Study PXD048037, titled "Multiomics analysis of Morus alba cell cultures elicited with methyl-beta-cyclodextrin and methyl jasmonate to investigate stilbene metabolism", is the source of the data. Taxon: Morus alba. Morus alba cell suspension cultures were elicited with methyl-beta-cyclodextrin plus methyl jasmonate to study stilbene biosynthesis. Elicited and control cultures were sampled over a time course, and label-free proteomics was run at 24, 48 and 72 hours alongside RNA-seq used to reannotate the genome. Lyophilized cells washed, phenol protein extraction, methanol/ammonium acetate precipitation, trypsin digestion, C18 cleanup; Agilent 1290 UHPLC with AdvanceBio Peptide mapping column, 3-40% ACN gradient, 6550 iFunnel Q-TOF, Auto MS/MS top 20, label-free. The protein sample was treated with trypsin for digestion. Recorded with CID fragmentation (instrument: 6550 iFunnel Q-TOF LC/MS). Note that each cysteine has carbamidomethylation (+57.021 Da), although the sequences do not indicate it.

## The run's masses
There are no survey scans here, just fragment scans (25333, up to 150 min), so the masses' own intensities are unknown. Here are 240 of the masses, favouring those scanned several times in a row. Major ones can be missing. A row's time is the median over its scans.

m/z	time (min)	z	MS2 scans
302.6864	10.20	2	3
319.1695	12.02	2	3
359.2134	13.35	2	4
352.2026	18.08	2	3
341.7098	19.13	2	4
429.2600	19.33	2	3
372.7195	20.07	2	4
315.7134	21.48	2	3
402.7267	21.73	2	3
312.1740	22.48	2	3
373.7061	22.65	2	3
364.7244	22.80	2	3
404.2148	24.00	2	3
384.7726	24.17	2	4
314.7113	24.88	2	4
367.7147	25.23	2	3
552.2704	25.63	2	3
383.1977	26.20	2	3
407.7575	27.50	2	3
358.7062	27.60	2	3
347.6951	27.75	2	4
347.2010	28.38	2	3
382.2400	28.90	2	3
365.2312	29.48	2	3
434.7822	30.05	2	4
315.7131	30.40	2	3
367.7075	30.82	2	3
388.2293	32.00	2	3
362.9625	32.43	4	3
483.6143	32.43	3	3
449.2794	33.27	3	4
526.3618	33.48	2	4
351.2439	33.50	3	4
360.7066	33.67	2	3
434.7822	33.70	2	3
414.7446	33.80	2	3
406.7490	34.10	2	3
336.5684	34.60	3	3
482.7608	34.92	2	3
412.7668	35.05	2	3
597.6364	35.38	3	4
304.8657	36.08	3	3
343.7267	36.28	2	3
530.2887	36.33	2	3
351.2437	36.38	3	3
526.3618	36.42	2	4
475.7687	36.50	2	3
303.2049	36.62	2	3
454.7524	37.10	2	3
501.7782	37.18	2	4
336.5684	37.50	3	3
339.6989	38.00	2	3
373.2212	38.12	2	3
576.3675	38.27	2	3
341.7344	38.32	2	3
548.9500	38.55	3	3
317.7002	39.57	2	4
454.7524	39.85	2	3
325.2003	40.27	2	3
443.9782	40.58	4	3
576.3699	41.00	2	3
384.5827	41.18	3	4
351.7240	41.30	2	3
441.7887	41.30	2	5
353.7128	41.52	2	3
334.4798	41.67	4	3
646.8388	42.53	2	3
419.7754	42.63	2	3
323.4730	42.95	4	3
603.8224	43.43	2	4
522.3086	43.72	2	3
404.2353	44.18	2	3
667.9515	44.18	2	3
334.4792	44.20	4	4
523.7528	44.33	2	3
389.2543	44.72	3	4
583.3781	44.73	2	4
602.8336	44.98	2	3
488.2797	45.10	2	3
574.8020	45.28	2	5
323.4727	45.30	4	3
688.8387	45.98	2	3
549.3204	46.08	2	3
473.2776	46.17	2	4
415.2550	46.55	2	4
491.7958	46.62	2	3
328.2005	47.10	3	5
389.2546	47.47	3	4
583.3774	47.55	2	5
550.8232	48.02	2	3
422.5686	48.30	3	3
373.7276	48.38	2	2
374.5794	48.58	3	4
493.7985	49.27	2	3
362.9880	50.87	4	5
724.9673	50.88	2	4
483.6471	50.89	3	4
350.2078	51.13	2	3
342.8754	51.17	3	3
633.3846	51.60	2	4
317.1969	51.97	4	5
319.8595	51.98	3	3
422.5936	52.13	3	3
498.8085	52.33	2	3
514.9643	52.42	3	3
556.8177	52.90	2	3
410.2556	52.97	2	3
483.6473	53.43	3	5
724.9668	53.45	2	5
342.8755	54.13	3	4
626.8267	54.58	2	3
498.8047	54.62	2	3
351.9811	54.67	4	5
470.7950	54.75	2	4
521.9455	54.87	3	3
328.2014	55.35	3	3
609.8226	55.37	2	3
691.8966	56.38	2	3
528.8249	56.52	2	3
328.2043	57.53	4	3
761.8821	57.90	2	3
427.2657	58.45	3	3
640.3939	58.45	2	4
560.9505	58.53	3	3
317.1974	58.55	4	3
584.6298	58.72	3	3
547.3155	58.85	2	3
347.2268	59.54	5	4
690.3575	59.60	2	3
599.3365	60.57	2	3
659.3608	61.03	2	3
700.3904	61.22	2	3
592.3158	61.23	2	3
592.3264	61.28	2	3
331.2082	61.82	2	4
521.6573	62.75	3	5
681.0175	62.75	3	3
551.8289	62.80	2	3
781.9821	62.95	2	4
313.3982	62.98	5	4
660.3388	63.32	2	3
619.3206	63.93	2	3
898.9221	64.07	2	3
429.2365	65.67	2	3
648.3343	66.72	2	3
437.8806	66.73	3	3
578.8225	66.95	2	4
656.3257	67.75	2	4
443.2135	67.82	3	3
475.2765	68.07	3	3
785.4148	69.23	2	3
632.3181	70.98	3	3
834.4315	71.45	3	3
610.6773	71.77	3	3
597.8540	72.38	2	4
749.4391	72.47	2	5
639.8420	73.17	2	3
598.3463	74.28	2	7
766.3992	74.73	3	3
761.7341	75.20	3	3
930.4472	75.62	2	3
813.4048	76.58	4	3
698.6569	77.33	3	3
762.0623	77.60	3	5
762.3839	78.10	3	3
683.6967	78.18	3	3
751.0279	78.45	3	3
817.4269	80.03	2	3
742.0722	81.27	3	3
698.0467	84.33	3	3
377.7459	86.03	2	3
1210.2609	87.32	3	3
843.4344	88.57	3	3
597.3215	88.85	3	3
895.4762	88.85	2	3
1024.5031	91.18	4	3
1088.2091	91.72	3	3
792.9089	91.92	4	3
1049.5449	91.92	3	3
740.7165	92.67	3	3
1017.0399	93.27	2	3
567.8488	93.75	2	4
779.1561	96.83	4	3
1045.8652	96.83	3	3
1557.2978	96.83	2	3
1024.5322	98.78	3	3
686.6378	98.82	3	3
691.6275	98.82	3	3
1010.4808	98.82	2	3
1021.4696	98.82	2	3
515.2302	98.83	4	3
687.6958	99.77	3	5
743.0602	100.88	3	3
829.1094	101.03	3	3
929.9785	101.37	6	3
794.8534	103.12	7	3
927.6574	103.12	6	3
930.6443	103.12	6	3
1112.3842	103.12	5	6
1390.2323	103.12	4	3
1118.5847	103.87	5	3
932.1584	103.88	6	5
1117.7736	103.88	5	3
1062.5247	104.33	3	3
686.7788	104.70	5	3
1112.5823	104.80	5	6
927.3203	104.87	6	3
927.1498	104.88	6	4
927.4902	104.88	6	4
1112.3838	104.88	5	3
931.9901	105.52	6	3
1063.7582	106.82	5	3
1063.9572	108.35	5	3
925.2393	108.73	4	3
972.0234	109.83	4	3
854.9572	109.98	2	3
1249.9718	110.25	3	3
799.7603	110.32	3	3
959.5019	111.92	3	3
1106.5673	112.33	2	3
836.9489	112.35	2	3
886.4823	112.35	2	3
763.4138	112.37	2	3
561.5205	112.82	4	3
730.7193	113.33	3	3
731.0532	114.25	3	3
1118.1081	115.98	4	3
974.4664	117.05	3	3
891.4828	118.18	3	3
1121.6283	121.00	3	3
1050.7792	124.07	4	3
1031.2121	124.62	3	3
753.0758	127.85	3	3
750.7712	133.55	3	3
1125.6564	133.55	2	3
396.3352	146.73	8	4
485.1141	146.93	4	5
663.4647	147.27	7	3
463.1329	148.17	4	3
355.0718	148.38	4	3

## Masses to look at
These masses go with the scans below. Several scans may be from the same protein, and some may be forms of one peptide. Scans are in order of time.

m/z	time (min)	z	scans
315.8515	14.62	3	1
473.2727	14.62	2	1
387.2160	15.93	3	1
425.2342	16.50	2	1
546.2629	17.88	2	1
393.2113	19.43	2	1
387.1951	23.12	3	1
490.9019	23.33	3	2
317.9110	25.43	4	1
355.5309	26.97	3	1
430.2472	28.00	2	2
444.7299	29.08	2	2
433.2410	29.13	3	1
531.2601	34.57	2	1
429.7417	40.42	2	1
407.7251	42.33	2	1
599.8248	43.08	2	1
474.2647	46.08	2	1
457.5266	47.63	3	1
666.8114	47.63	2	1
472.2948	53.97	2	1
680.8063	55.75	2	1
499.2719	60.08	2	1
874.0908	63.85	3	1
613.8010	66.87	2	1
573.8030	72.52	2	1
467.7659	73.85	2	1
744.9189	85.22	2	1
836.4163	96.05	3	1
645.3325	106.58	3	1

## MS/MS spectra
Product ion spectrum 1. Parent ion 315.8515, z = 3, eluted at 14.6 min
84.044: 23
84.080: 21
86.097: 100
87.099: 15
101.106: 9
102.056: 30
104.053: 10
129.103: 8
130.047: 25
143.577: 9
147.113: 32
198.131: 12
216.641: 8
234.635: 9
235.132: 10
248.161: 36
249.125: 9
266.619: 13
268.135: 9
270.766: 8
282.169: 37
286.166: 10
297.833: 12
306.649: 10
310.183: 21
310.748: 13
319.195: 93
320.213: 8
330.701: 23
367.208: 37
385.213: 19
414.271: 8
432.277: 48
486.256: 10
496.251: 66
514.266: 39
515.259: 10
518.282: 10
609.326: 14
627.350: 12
Assigned peaks: 147.113 y1+ +K, 248.161 y2+ +T, 319.195 y3+ +A, 432.277 y4+ +L, 216.641 y4++, 330.701 y6++ +VE, 143.577 b2++ +ER, 385.213 b3+ +V, 514.266 b4+ +E, 627.350 b5+ +L, 129.103 y1-H2O+, 414.271 y4-H2O+, 268.135 b2-H2O+, 367.208 b3-H2O+, 496.251 b4-H2O+, 249.125 b4-NH3++, 609.326 b5-H2O+, 102.056 a1+, 84.044 imm E-H2O, 84.080 imm K-NH3, 86.097 imm L/I, 101.106 imm K
Candidates:
1. ERVELATK, firm, 99%

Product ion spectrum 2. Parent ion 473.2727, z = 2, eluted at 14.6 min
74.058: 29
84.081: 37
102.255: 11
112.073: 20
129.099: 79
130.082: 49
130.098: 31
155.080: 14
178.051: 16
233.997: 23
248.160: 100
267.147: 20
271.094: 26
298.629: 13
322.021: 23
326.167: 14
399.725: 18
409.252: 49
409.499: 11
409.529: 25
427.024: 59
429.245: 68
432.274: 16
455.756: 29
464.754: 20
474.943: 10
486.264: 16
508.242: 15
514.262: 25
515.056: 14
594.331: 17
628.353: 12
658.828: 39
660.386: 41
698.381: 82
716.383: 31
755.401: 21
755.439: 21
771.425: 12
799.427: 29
The same neutral mass as scan 1, at another charge and at about the same time. Shared peaks include scan 1's b4+, y2+ and y4+.
Assigned peaks: 248.160 y2+ +TK, 432.274 y4+ +LA, 660.386 y6+ +VE, 514.262 b4+, 698.381 b6+ +LA, 799.427 b7+ +T, 486.264 a4+, 464.754 parent-NH3++, 84.081 imm K-NH3
Candidates:
1. ERVELATK, good, 85%
2. anything else, speculative, 15%

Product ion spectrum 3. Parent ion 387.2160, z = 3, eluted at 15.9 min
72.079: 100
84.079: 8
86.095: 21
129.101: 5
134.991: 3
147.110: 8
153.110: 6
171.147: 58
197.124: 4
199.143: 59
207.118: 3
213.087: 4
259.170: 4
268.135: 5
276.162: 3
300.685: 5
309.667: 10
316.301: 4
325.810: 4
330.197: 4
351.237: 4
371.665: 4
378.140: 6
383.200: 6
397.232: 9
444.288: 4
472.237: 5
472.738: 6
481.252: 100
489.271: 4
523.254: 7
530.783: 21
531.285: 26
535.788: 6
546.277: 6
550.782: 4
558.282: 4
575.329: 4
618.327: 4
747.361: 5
Assigned peaks: 147.110 y1+ +K, 489.271 y4+ +GER, 618.327 y5+ +E, 309.667 y5++, 747.361 y6+ +E, 481.252 y8++ +IT, 530.783 y9++ +V, 199.143 b2+ +VV, 129.101 y1-H2O+, 472.237 y8-H2O++, 472.738 y8-NH3++, 171.147 a2+, 72.079 imm V, 86.095 imm L/I, 531.285 y9++ isotope
Candidates:
1. VVITEEGERK, firm, 99%

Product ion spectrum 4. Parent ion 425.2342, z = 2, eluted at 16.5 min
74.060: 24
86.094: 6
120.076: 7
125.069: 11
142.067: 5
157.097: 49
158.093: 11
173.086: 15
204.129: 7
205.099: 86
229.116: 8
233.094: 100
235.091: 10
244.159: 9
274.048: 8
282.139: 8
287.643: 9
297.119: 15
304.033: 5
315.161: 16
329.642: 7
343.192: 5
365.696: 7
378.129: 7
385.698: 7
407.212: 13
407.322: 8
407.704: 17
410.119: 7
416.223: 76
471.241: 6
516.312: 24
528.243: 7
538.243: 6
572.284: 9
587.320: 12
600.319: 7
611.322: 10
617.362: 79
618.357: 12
Assigned peaks: 516.312 y5+, 617.362 y6+ +T, 233.094 b2+ +TM, 315.161 y3-NH3+, 365.696 y7-H2O++, 74.060 a1+, 205.099 a2+, 416.223 parent-H2O++, 86.094 imm L/I
Candidates:
1. TMTALQGK, tentative, 60%
2. anything else, tentative, 40%

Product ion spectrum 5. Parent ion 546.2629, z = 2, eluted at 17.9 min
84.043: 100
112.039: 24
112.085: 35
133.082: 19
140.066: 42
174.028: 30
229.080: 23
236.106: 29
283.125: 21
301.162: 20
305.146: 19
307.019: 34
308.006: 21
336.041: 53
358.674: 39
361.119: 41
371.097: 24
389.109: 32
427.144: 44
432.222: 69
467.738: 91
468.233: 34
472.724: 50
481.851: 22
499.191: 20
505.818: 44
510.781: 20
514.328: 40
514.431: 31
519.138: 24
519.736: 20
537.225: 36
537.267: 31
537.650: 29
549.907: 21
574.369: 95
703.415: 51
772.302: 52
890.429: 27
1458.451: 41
Assigned peaks: 574.369 y5+, 703.415 y6+ +E, 432.222 y7++ +C, 467.738 y8++ +A, 229.080 b2+ +[Formyl]-EA, 389.109 b3+ +C, 371.097 b3-H2O+, 361.119 a3+, 84.043 imm E-H2O, 112.085 imm R-NH3
Candidates:
1. [Formyl]-EACEASLKR, fair, 80%
2. anything else, speculative, 20%

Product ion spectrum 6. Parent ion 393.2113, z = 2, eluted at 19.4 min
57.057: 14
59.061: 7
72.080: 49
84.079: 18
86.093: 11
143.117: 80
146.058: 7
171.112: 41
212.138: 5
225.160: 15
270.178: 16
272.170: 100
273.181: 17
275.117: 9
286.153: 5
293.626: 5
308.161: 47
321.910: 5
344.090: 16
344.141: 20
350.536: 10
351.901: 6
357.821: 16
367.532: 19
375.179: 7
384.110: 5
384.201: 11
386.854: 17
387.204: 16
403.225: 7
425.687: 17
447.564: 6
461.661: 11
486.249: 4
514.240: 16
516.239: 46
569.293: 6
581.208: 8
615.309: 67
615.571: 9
Assigned peaks: 272.170 y2+ +PR, 387.204 y3+ +D, 516.239 y4+ +E, 615.309 y5+ +V, 308.161 y5++, 171.112 b2+ +GI, 270.178 b3+ +V, 143.117 a2+, 384.201 parent-H2O++, 344.141 int VED, 72.080 imm V, 86.093 imm L/I
Candidates:
1. GIVEDPR, good, 85%
2. anything else, speculative, 15%

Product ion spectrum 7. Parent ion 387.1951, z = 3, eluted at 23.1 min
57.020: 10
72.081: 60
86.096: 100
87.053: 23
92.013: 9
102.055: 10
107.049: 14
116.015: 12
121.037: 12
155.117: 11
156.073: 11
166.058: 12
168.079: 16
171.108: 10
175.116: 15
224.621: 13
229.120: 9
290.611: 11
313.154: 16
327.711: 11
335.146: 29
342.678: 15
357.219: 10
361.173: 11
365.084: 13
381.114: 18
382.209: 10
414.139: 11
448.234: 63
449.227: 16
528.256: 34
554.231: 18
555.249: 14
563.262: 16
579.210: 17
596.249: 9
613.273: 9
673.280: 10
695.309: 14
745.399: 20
Assigned peaks: 175.116 y1+ +R, 335.146 y2+ +C, 168.079 y2++, 448.234 y3+ +I, 224.621 y3++, 745.399 y6+ +PTV, 613.273 b5+, 596.249 b5-NH3+, 695.309 b6-NH3+, 72.081 imm V, 86.096 imm L/I
Candidates:
1. NYHPTVICR, firm, 99%

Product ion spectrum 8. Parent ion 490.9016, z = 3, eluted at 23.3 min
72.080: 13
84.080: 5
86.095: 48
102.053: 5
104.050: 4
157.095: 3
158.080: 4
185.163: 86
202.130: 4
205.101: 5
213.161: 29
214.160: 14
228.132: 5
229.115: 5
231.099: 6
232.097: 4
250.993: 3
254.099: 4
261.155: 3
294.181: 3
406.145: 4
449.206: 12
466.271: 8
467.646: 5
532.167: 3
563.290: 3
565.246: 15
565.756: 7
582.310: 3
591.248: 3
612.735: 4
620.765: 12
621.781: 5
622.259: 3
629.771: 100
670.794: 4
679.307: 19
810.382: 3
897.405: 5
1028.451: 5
Assigned peaks: 466.271 y3+ +YRK, 810.382 y6+ +NDD, 897.405 y7+ +S, 449.206 y7++, 1028.451 y8+ +M, 565.246 y9++ +T, 629.771 y10++ +E, 679.307 y11++ +V, 213.161 b2+ +LV, 563.290 y4-H2O+, 620.765 y10-H2O++, 670.794 y11-NH3++, 185.163 a2+, 231.099 int ET, 72.080 imm V, 84.080 imm K-NH3, 86.095 imm L/I, 104.050 imm M
Candidates:
1. LVETMSNDDYRK, firm, 99%

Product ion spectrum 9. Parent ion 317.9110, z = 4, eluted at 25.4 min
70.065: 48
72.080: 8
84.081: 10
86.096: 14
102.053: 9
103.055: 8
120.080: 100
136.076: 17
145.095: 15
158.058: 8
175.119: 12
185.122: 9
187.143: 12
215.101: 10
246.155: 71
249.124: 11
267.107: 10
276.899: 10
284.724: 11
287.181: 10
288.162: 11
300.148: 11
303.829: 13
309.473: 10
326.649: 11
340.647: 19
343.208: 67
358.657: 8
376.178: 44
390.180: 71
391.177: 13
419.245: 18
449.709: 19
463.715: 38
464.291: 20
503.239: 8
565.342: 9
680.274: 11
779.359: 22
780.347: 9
Assigned peaks: 175.119 y1+ +R, 246.155 y2+ +A, 343.208 y3+ +P, 680.274 b5+, 340.647 b5++, 779.359 b6+ +V, 390.180 b6++, 463.715 b7++ +F, 309.473 b7+++, 503.239 b8-H2O++, 249.124 a2+, 267.107 int EH, 70.065 imm P, 72.080 imm V, 120.080 imm F
Candidates:
1. FEHHEVFPAR, good, 95%

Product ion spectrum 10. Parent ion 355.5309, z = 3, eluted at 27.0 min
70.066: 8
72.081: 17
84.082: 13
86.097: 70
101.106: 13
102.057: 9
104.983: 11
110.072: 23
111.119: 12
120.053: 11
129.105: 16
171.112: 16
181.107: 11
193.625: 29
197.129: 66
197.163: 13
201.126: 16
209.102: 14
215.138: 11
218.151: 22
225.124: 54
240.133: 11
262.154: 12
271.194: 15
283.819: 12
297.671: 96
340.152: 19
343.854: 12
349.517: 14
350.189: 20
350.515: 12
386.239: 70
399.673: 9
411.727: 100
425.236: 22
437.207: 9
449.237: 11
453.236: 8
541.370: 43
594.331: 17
Assigned peaks: 218.151 y2+ +AK, 386.239 y4+ +PA, 193.625 y4++, 262.154 y5++ +H, 594.331 y6+ +A, 297.671 y6++, 411.727 y8++ +DI, 201.126 y2-NH3+, 225.124 b2-H2O+, 340.152 b3-H2O+, 453.236 b4-H2O+, 102.057 a1+, 215.138 a2+, 181.107 int AH-CO, 209.102 int AH, 240.133 int PAA, 70.066 imm P, 84.082 imm K-NH3, 86.097 imm L/I, 110.072 imm H
Candidates:
1. ELDIAHPAAK, firm, 99%

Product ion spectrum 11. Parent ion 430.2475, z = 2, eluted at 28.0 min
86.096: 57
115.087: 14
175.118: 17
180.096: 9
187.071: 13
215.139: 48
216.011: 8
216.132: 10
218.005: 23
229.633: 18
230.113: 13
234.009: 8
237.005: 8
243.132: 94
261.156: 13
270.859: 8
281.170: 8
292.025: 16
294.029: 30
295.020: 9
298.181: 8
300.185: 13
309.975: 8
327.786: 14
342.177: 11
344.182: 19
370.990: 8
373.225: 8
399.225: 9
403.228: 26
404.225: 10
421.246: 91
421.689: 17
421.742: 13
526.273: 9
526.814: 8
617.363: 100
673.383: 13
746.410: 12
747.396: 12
Assigned peaks: 175.118 y1+ +R, 403.228 y3+ +VE, 617.363 y5+ +TI, 746.410 y6+ +E, 243.132 b2+ +LE, 344.182 b3+ +T, 300.185 y5-H2O++, 215.139 a2+, 421.246 parent-H2O++, 421.742 parent-NH3++, 86.096 imm L/I
Candidates:
1. LETIVER, good, 95%

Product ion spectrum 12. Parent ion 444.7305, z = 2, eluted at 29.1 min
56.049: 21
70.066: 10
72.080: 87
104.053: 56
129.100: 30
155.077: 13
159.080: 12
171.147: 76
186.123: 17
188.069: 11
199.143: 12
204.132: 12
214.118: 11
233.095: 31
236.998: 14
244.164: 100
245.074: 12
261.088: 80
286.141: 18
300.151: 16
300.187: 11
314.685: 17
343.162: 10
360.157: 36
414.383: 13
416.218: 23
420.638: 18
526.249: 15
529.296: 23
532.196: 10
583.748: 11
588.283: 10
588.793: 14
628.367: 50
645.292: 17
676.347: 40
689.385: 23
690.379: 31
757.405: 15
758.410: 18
Assigned peaks: 244.164 y2+ +PK, 416.218 y4+ +GD, 529.296 y5+ +I, 628.367 y6+ +V, 314.685 y6++, 757.405 y7+ +E, 261.088 b2+ +ME, 360.157 b3+ +V, 645.292 b6+ +IGD, 129.100 y1-H2O+, 233.095 a2+, 70.066 imm P, 72.080 imm V, 104.053 imm M
Candidates:
1. MEVIGDPK, firm, 99%

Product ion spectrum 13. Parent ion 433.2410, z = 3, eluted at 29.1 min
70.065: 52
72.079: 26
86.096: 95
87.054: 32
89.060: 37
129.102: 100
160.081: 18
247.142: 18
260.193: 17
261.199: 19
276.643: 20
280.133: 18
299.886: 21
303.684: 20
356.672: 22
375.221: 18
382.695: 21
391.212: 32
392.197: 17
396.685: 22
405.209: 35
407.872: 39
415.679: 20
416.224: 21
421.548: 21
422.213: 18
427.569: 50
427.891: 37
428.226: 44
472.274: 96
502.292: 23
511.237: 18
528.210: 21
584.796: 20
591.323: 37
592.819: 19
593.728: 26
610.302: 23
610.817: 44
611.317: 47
Assigned peaks: 260.193 y2+ +LK, 375.221 y3+ +D, 472.274 y4+ +P, 592.819 y10++, 129.102 y1-H2O+, 405.209 b7-NH3++, 427.569 parent-NH3+++, 70.065 imm P, 86.096 imm L/I, 87.054 imm N
Candidates:
1. LKIDQNNPDLK, good, 90%

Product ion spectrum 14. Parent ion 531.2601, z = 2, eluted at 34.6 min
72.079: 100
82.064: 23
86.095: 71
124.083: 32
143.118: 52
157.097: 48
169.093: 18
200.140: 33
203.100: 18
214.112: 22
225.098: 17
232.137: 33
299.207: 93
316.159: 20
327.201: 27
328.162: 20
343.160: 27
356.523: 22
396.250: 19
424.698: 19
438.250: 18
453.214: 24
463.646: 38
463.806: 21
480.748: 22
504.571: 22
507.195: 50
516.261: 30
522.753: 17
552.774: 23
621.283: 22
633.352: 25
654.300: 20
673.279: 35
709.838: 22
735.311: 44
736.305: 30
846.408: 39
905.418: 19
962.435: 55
Assigned peaks: 232.137 y2+ +GR, 507.195 y4+ +CD, 735.311 y6+ +DL, 424.698 y7++ +I, 905.418 y8+ +G, 453.214 y8++, 962.435 y9+ +G, 157.097 b2+ +VG, 327.201 b4+ +GI, 299.207 a4+, 522.753 parent-NH3++, 343.160 int GGID, 72.079 imm V, 86.095 imm L/I
Candidates:
1. VGGIDLCDGR, firm, 99%

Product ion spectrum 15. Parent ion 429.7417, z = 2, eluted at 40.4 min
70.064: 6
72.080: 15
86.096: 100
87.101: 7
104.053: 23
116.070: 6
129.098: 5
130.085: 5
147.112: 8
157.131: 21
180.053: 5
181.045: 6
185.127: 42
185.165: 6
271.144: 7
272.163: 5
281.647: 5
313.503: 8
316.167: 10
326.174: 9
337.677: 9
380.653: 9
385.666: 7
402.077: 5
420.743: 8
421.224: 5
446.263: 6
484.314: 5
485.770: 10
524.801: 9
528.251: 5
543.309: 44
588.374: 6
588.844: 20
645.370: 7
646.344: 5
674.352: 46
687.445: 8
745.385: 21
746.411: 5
Assigned peaks: 147.112 y1+ +K, 446.263 y4+ +IDA, 543.309 y5+ +P, 272.163 y5++, 674.352 y6+ +M, 337.677 y6++, 745.385 y7+ +A, 185.127 b2+ +IA, 316.167 b3+ +M, 130.085 y1-NH3+, 157.131 a2+, 420.743 parent-H2O++, 421.224 parent-NH3++, 70.064 imm P, 86.096 imm L/I, 104.053 imm M
Candidates:
1. IAMPIDAK, firm, 98%

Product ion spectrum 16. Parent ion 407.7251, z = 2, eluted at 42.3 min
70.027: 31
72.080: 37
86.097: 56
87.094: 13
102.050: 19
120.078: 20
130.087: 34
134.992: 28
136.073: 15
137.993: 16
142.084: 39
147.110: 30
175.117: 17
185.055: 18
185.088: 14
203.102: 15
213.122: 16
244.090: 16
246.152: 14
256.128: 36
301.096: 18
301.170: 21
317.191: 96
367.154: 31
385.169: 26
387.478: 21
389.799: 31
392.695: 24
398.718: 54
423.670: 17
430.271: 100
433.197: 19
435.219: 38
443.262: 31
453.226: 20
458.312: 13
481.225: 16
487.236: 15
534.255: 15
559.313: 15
Assigned peaks: 175.117 y1+ +R, 246.152 y2+ +A, 317.191 y3+ +A, 430.271 y4+ +I, 559.313 y5+ +E, 142.084 b1+ +[Formyl]-L, 256.128 b2+ +N, 385.169 b3+ +E, 367.154 b3-H2O+, 481.225 b4-NH3+, 398.718 parent-H2O++, 244.090 int NE, 86.097 imm L/I
Candidates:
1. [Formyl]-LNEIAAR, good, 90%

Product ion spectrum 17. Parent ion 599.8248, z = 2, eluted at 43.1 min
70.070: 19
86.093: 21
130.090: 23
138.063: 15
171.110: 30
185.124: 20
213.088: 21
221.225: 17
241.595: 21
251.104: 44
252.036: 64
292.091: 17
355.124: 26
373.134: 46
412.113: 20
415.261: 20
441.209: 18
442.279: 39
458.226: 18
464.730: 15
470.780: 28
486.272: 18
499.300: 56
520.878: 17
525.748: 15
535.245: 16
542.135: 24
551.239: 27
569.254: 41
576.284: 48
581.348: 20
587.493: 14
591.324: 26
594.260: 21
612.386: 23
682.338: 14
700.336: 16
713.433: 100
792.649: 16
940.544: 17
Assigned peaks: 442.279 y4+, 499.300 y5+ +G, 612.386 y6+ +L, 713.433 y7+ +T, 940.544 y9+ +NI, 470.780 y9++, 373.134 b3+ +EEN, 355.124 b3-H2O+, 569.254 b5-H2O+, 682.338 b6-H2O+, 458.226 int ENIT
Candidates:
1. EENITLGPAVR, firm, 99%

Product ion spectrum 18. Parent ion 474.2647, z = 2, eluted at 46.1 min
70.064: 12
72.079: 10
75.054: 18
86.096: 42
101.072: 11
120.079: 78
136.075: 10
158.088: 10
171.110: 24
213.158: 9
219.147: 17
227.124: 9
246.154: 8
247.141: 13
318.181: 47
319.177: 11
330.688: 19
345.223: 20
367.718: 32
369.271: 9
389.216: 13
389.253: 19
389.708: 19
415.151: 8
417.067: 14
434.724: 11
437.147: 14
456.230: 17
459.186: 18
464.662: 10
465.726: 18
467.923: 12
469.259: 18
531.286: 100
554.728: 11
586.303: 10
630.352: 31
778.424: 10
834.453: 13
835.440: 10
Assigned peaks: 246.154 y2+ +AR, 345.223 y3+ +V, 531.286 y5+ +GE, 630.352 y6+ +V, 389.216 y7++ +F, 834.453 y8+ +G, 171.110 b2+ +LG, 318.181 b3+ +F, 219.147 int FV-CO, 247.141 int FV, 72.079 imm V, 86.096 imm L/I, 120.079 imm F
Candidates:
1. LGFVGEVAR, good, 90%

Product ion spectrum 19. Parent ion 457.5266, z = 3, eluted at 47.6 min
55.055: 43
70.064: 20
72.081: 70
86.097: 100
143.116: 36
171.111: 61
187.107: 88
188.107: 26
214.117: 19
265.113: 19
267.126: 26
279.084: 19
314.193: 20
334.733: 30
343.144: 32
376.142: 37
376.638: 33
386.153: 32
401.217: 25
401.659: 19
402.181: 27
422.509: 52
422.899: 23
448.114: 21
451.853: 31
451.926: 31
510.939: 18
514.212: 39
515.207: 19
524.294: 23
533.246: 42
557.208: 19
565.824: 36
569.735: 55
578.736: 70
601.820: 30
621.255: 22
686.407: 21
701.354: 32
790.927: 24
Assigned peaks: none
Candidates: no confident match

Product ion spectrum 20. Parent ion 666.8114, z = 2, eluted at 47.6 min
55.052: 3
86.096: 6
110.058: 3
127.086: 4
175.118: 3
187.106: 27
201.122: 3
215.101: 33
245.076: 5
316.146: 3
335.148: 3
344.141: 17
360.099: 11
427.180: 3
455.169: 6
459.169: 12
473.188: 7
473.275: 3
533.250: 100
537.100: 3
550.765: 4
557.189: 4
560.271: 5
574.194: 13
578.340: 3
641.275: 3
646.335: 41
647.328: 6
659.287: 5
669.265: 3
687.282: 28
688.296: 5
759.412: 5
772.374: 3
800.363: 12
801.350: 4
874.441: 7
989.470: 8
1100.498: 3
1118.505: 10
Assigned peaks: 175.118 y1+ +R, 335.148 y2+ +C, 533.250 y4+ +PT, 646.335 y5+ +I, 759.412 y6+ +I, 874.441 y7+ +D, 989.470 y8+ +D, 1118.505 y9+ +E, 215.101 b2+ +DV, 344.141 b3+ +E, 459.169 b4+ +D, 574.194 b5+ +D, 687.282 b6+ +I, 800.363 b7+ +I, 1100.498 y9-H2O+, 669.265 b6-H2O+, 187.106 a2+, 316.146 a3+, 659.287 a6+, 772.374 a7+, 245.076 int ED, 360.099 int EDD, 473.188 int EDDI, 86.096 imm L/I
Candidates:
1. DVEDDIIPTCR, firm, 99%

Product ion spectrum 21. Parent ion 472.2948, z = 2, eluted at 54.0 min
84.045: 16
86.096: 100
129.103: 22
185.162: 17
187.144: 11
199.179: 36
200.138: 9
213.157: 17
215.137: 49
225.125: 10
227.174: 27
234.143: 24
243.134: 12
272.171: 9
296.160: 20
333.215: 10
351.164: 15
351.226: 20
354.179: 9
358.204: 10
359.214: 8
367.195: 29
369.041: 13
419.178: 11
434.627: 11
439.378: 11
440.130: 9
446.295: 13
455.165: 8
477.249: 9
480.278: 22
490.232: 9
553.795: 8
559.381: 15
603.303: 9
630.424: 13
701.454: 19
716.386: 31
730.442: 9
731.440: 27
Assigned peaks: 234.143 y2+ +SK, 333.215 y3+ +V, 446.295 y4+ +L, 559.381 y5+ +L, 630.424 y6+ +A, 701.454 y7+ +A, 351.226 y7++, 243.134 b2+ +EL, 129.103 y1-H2O+, 225.125 b2-H2O+, 296.160 b3-H2O+, 367.195 b4-H2O+, 480.278 b5-H2O+, 215.137 a2+, 199.179 int LL-CO, 213.157 int LV, 227.174 int LL, 84.045 imm E-H2O, 86.096 imm L/I
Candidates:
1. ELAALLVSK, firm, 99%

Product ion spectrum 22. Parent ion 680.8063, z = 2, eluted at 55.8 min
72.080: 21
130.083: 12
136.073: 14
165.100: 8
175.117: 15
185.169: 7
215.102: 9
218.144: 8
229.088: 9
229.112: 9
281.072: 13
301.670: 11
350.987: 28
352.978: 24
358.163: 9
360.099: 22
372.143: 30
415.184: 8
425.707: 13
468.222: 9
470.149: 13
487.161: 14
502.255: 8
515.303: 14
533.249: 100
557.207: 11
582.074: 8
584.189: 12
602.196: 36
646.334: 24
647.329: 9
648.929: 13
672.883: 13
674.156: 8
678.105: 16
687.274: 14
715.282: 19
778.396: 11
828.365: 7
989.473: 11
Against scan 20, this peptide measures about 27.99 Da heavier. The peaks in common include that scan's y1+, y4+, y5+ and y8+. Shifted by that mass: that scan's b4+ to 487.161, b5+ to 602.196, b6+ to 715.282, b7+ to 828.365.
Assigned peaks: 175.117 y1+ +R, 533.249 y4+ +PTC, 646.334 y5+ +I, 989.473 y8+ +DDI, 372.143 b3+ +[Formyl]-DVE, 487.161 b4+ +D, 602.196 b5+ +D, 715.282 b6+ +I, 828.365 b7+ +I, 584.189 b5-H2O+, 215.102 a2+, 72.080 imm V
Candidates:
1. [Formyl]-DVEDDIIPTCR, good, 85%
2. anything else, speculative, 15%

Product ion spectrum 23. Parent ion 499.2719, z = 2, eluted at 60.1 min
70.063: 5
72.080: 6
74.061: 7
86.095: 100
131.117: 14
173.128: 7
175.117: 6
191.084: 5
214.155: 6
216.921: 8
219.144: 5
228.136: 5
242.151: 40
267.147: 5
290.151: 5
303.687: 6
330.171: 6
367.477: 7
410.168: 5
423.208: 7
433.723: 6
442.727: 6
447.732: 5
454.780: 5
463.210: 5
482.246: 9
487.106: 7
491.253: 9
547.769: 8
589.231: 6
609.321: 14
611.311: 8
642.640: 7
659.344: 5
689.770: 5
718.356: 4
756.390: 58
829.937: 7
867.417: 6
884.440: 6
Assigned peaks: 609.321 y5+, 756.390 y6+ +F, 884.440 y7+ +Q, 442.727 y7++, 242.151 b2+ +LQ, 867.417 y7-NH3+, 433.723 y7-H2O++, 214.155 a2+, 410.168 int FFD, 72.080 imm V, 74.061 imm T, 86.095 imm L/I
Candidates:
1. LQFFDVTK, good, 90%

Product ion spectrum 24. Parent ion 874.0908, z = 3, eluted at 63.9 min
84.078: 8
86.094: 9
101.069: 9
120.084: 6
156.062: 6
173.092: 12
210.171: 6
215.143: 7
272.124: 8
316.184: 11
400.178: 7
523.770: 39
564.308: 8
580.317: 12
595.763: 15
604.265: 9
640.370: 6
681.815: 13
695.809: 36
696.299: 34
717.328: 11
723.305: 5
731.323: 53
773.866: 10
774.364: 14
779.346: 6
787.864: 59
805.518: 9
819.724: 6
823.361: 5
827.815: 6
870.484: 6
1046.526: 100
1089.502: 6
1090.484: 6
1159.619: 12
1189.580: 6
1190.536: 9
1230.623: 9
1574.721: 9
Assigned peaks: 1230.623 y21++, 86.094 imm L/I, 101.069 imm Q
Candidates:
1. CMAHQCNAICDISKVRTLVSTR, speculative, 30%
2. anything else, fair, 70%

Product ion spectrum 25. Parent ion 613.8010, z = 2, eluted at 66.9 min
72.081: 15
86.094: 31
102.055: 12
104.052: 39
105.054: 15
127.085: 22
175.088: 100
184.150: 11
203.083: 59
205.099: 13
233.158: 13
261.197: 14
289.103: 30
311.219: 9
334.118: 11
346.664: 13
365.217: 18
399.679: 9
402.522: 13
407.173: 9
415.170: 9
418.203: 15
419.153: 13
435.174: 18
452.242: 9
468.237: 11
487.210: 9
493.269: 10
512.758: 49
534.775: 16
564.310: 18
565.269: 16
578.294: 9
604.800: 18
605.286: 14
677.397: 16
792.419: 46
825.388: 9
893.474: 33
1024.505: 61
Assigned peaks: 365.217 y3+ +AFK, 493.269 y4+ +Q, 564.310 y5+ +A, 677.397 y6+ +L, 792.419 y7+ +D, 893.474 y8+ +T, 1024.505 y9+ +M, 512.758 y9++, 203.083 b2+ +AM, 334.118 b3+ +M, 435.174 b4+ +T, 175.088 a2+, 407.173 a4+, 604.800 parent-H2O++, 605.286 parent-NH3++, 86.094 imm L/I, 104.052 imm M
Candidates:
1. AMMTDLAQAFK, firm, 99%

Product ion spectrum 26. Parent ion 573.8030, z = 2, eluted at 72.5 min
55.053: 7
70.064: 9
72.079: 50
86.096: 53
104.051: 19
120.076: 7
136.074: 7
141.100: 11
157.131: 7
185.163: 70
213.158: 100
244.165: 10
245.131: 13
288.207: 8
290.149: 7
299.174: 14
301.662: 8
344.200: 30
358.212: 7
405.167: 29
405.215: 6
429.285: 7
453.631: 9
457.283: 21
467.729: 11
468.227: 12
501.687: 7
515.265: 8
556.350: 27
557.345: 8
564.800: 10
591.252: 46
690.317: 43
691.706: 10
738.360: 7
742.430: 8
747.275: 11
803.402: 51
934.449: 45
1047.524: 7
Assigned peaks: 290.149 y2+ +DR, 405.167 y3+ +D, 591.252 y4+ +W, 690.317 y5+ +V, 803.402 y6+ +L, 934.449 y7+ +M, 467.729 y7++, 1047.524 y8+ +L, 213.158 b2+ +VL, 344.200 b3+ +M, 457.283 b4+ +L, 556.350 b5+ +V, 742.430 b6+ +W, 515.265 y8-H2O++, 185.163 a2+, 429.285 a4+, 564.800 parent-H2O++, 245.131 int LM, 72.079 imm V, 86.096 imm L/I, 104.051 imm M, 468.227 y7++ isotope
Candidates:
1. VLMLVWDDR, firm, 99%

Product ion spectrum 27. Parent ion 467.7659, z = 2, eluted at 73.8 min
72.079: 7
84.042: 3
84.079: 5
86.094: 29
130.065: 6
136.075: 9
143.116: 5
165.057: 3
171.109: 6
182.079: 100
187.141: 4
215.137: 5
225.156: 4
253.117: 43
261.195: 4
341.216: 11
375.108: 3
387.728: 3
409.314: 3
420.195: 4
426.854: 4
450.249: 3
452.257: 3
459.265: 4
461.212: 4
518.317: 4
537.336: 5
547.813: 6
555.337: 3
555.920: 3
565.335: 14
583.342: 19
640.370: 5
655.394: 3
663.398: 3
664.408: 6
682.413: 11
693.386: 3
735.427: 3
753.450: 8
Assigned peaks: 182.079 y1+ +Y, 253.117 y2+ +A, 583.342 b6+, 682.413 b7+ +V, 753.450 b8+ +A, 452.257 b5-H2O+, 565.335 b6-H2O+, 664.408 b7-H2O+, 735.427 b8-H2O+, 215.137 a2+, 341.216 int LGIG, 72.079 imm V, 86.094 imm L/I, 136.075 imm Y
Candidates:
1. ELGIGIVAY, tentative, 40%
2. anything else, tentative, 60%

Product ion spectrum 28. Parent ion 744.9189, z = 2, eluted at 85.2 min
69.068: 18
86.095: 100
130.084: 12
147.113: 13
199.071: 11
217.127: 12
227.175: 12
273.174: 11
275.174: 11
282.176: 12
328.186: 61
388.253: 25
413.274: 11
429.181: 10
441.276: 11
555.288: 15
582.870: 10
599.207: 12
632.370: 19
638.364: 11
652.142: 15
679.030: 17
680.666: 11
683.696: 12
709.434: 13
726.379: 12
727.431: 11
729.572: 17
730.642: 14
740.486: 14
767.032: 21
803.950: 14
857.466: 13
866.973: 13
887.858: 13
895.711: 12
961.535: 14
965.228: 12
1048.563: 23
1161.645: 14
Assigned peaks: 147.113 y1+ +K, 275.174 y2+ +Q, 388.253 y3+ +I, 632.370 y5+ +PF, 961.535 y8+ +ESL, 1048.563 y9+ +S, 1161.645 y10+ +L, 328.186 b3+ +VDI, 441.276 b4+ +L, 857.466 b8+, 130.084 y1-NH3+, 726.379 b7-H2O+, 413.274 a4+, 227.175 int IL, 86.095 imm L/I
Candidates:
1. VDILSESLPFIQK, firm, 99%

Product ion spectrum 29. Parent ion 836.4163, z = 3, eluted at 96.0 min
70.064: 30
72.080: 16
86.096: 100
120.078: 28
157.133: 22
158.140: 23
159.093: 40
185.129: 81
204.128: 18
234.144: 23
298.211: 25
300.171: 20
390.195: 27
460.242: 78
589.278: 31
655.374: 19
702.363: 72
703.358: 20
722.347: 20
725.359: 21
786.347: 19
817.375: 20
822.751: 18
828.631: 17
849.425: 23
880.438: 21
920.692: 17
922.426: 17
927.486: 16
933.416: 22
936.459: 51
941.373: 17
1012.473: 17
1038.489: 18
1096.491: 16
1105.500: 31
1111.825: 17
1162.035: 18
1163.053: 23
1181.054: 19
Assigned peaks: 234.144 y2+ +SK, 460.242 y4+ +PE, 589.278 y5+ +E, 702.363 y6+ +L, 849.425 y7+ +F, 936.459 y8+ +S, 1012.473 y17++, 1105.500 y18++ +W, 1162.035 y19++ +L, 185.129 b2+ +LA, 298.211 b3+ +L, 1181.054 b20++, 922.426 y16-NH3++, 1096.491 y18-H2O++, 157.133 a2+, 300.171 int LW, 70.064 imm P, 86.096 imm L/I, 120.078 imm F, 159.093 imm W
Candidates:
1. LALWYEHLGMLDESFLEPESK, firm, 99%

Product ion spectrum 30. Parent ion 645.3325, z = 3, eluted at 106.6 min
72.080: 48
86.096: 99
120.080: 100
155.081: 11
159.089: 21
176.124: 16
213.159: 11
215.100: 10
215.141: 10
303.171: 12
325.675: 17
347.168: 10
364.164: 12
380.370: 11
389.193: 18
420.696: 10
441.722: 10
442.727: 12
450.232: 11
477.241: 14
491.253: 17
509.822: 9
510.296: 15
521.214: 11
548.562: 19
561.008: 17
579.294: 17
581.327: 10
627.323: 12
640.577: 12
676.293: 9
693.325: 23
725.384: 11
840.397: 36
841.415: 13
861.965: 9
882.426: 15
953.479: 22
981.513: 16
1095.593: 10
Assigned peaks: 579.294 y4+, 693.325 y5+ +N, 347.168 y5++, 840.397 y6+ +F, 420.696 y6++, 953.479 y7+ +L, 477.241 y7++, 510.296 b5+, 581.327 b6+ +A, 882.426 b8+ +WD, 981.513 b9+ +V, 676.293 y5-NH3+, 215.141 a2+, 155.081 int GP, 213.159 int VL, 215.100 int DV, 72.080 imm V, 86.096 imm L/I, 120.080 imm F, 159.089 imm W
Candidates:
1. LEGPIAWDVLFNFEQR, good, 90%

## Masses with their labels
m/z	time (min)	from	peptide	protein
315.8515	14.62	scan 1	ERVELATK	NADP-dependent oxidoreductase domain-containing protein (W9QJ44)
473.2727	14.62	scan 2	ERVELATK	NADP-dependent oxidoreductase domain-containing protein (W9QJ44)
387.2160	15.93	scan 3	VVITEEGERK	Heme-binding-like protein (W9RGH7)
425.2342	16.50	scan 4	TMTALQGK (uncertain)	T-complex protein 1 subunit gamma (W9RFH2), if the peptide is right
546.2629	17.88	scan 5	[Formyl]-EACEASLKR (uncertain)	NADP-dependent oxidoreductase domain-containing protein (W9QJ44), if the peptide is right
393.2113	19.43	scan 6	GIVEDPR	Phospholipase D (W9R3T9)
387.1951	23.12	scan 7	NYHPTVICR	T-complex protein 1 subunit gamma (W9RFH2)
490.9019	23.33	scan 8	LVETMSNDDYRK	NADP-dependent oxidoreductase domain-containing protein (W9QJ44)
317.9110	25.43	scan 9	FEHHEVFPAR	diaminopimelate epimerase (W9REY5)
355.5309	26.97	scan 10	ELDIAHPAAK	T-complex protein 1 subunit gamma (W9RFH2)
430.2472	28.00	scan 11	LETIVER	26S proteasome non-ATPase regulatory subunit 1 homolog (W9RXQ6)
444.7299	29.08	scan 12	MEVIGDPK	NADP-dependent oxidoreductase domain-containing protein (W9QJ44)
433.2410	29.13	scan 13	LKIDQNNPDLK	phosphoglucomutase (alpha-D-glucose-1,6-bisphosphate-dependent) (W9SPR1)
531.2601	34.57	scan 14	VGGIDLCDGR	Phospholipase D (W9R3T9)
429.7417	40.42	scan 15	IAMPIDAK	T-complex protein 1 subunit gamma (W9RFH2)
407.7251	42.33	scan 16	[Formyl]-LNEIAAR	NADP-dependent oxidoreductase domain-containing protein (W9QJ44)
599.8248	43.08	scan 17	EENITLGPAVR	40S ribosomal protein S14-3 (W9SH92)
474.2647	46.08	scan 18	LGFVGEVAR	acetylglutamate kinase (W9QZE4)
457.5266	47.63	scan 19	no label	-
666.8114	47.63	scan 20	DVEDDIIPTCR	NADP-dependent oxidoreductase domain-containing protein (W9QJ44)
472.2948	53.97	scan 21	ELAALLVSK	26S proteasome non-ATPase regulatory subunit 1 homolog (W9RXQ6)
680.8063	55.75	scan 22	[Formyl]-DVEDDIIPTCR	NADP-dependent oxidoreductase domain-containing protein (W9QJ44)
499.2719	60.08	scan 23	LQFFDVTK	Phospholipase D (W9R3T9)
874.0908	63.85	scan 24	CMAHQCNAICDISKVRTLVSTR (only a guess)	-
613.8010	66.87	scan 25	AMMTDLAQAFK	3-hydroxybutyryl-CoA dehydratase (W9S3Z6)
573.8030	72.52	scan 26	VLMLVWDDR	Phospholipase D (W9R3T9)
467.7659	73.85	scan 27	ELGIGIVAY (only a guess)	NADP-dependent oxidoreductase domain-containing protein (W9QJ44), if the peptide is right
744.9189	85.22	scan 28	VDILSESLPFIQK	acetylglutamate kinase (W9QZE4)
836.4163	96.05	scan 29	LALWYEHLGMLDESFLEPESK	Phospholipase D (W9R3T9)
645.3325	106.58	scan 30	LEGPIAWDVLFNFEQR	Phospholipase D (W9R3T9)

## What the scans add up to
- Scans 1, 2, 8, 12, 16, 20 and 22: 5 peptides of NADP-dependent oxidoreductase domain-containing protein (L484_022319, W9QJ44, Morus notabilis). These scans cover residues 82-89, 100-107, 190-200, 223-234 and 254-260 of its 344 residues. Scans 5 and 27 may belong here too.
- Scans 6, 14, 23, 26, 29 and 30: 6 peptides of Phospholipase D (L484_025784, W9R3T9, Morus notabilis). These scans cover residues 145-152, 267-275, 355-364, 410-425, 608-614 and 715-735 of its 808 residues.
- Scans 7, 10 and 15: 3 peptides of T-complex protein 1 subunit gamma (L484_020407, W9RFH2, Morus notabilis). These scans cover residues 866-875, 920-928 and 944-951 of its 1362 residues. Scan 4 may belong here too.
- Scans 11 and 21: 2 peptides of 26S proteasome non-ATPase regulatory subunit 1 homolog (L484_021586, W9RXQ6, Morus notabilis). These scans cover residues 32-40 and 103-109 of its 968 residues.
- Scans 18 and 28: 2 peptides of acetylglutamate kinase (L484_014915, W9QZE4, Morus notabilis). These scans cover residues 77-89 and 210-218 of its 354 residues.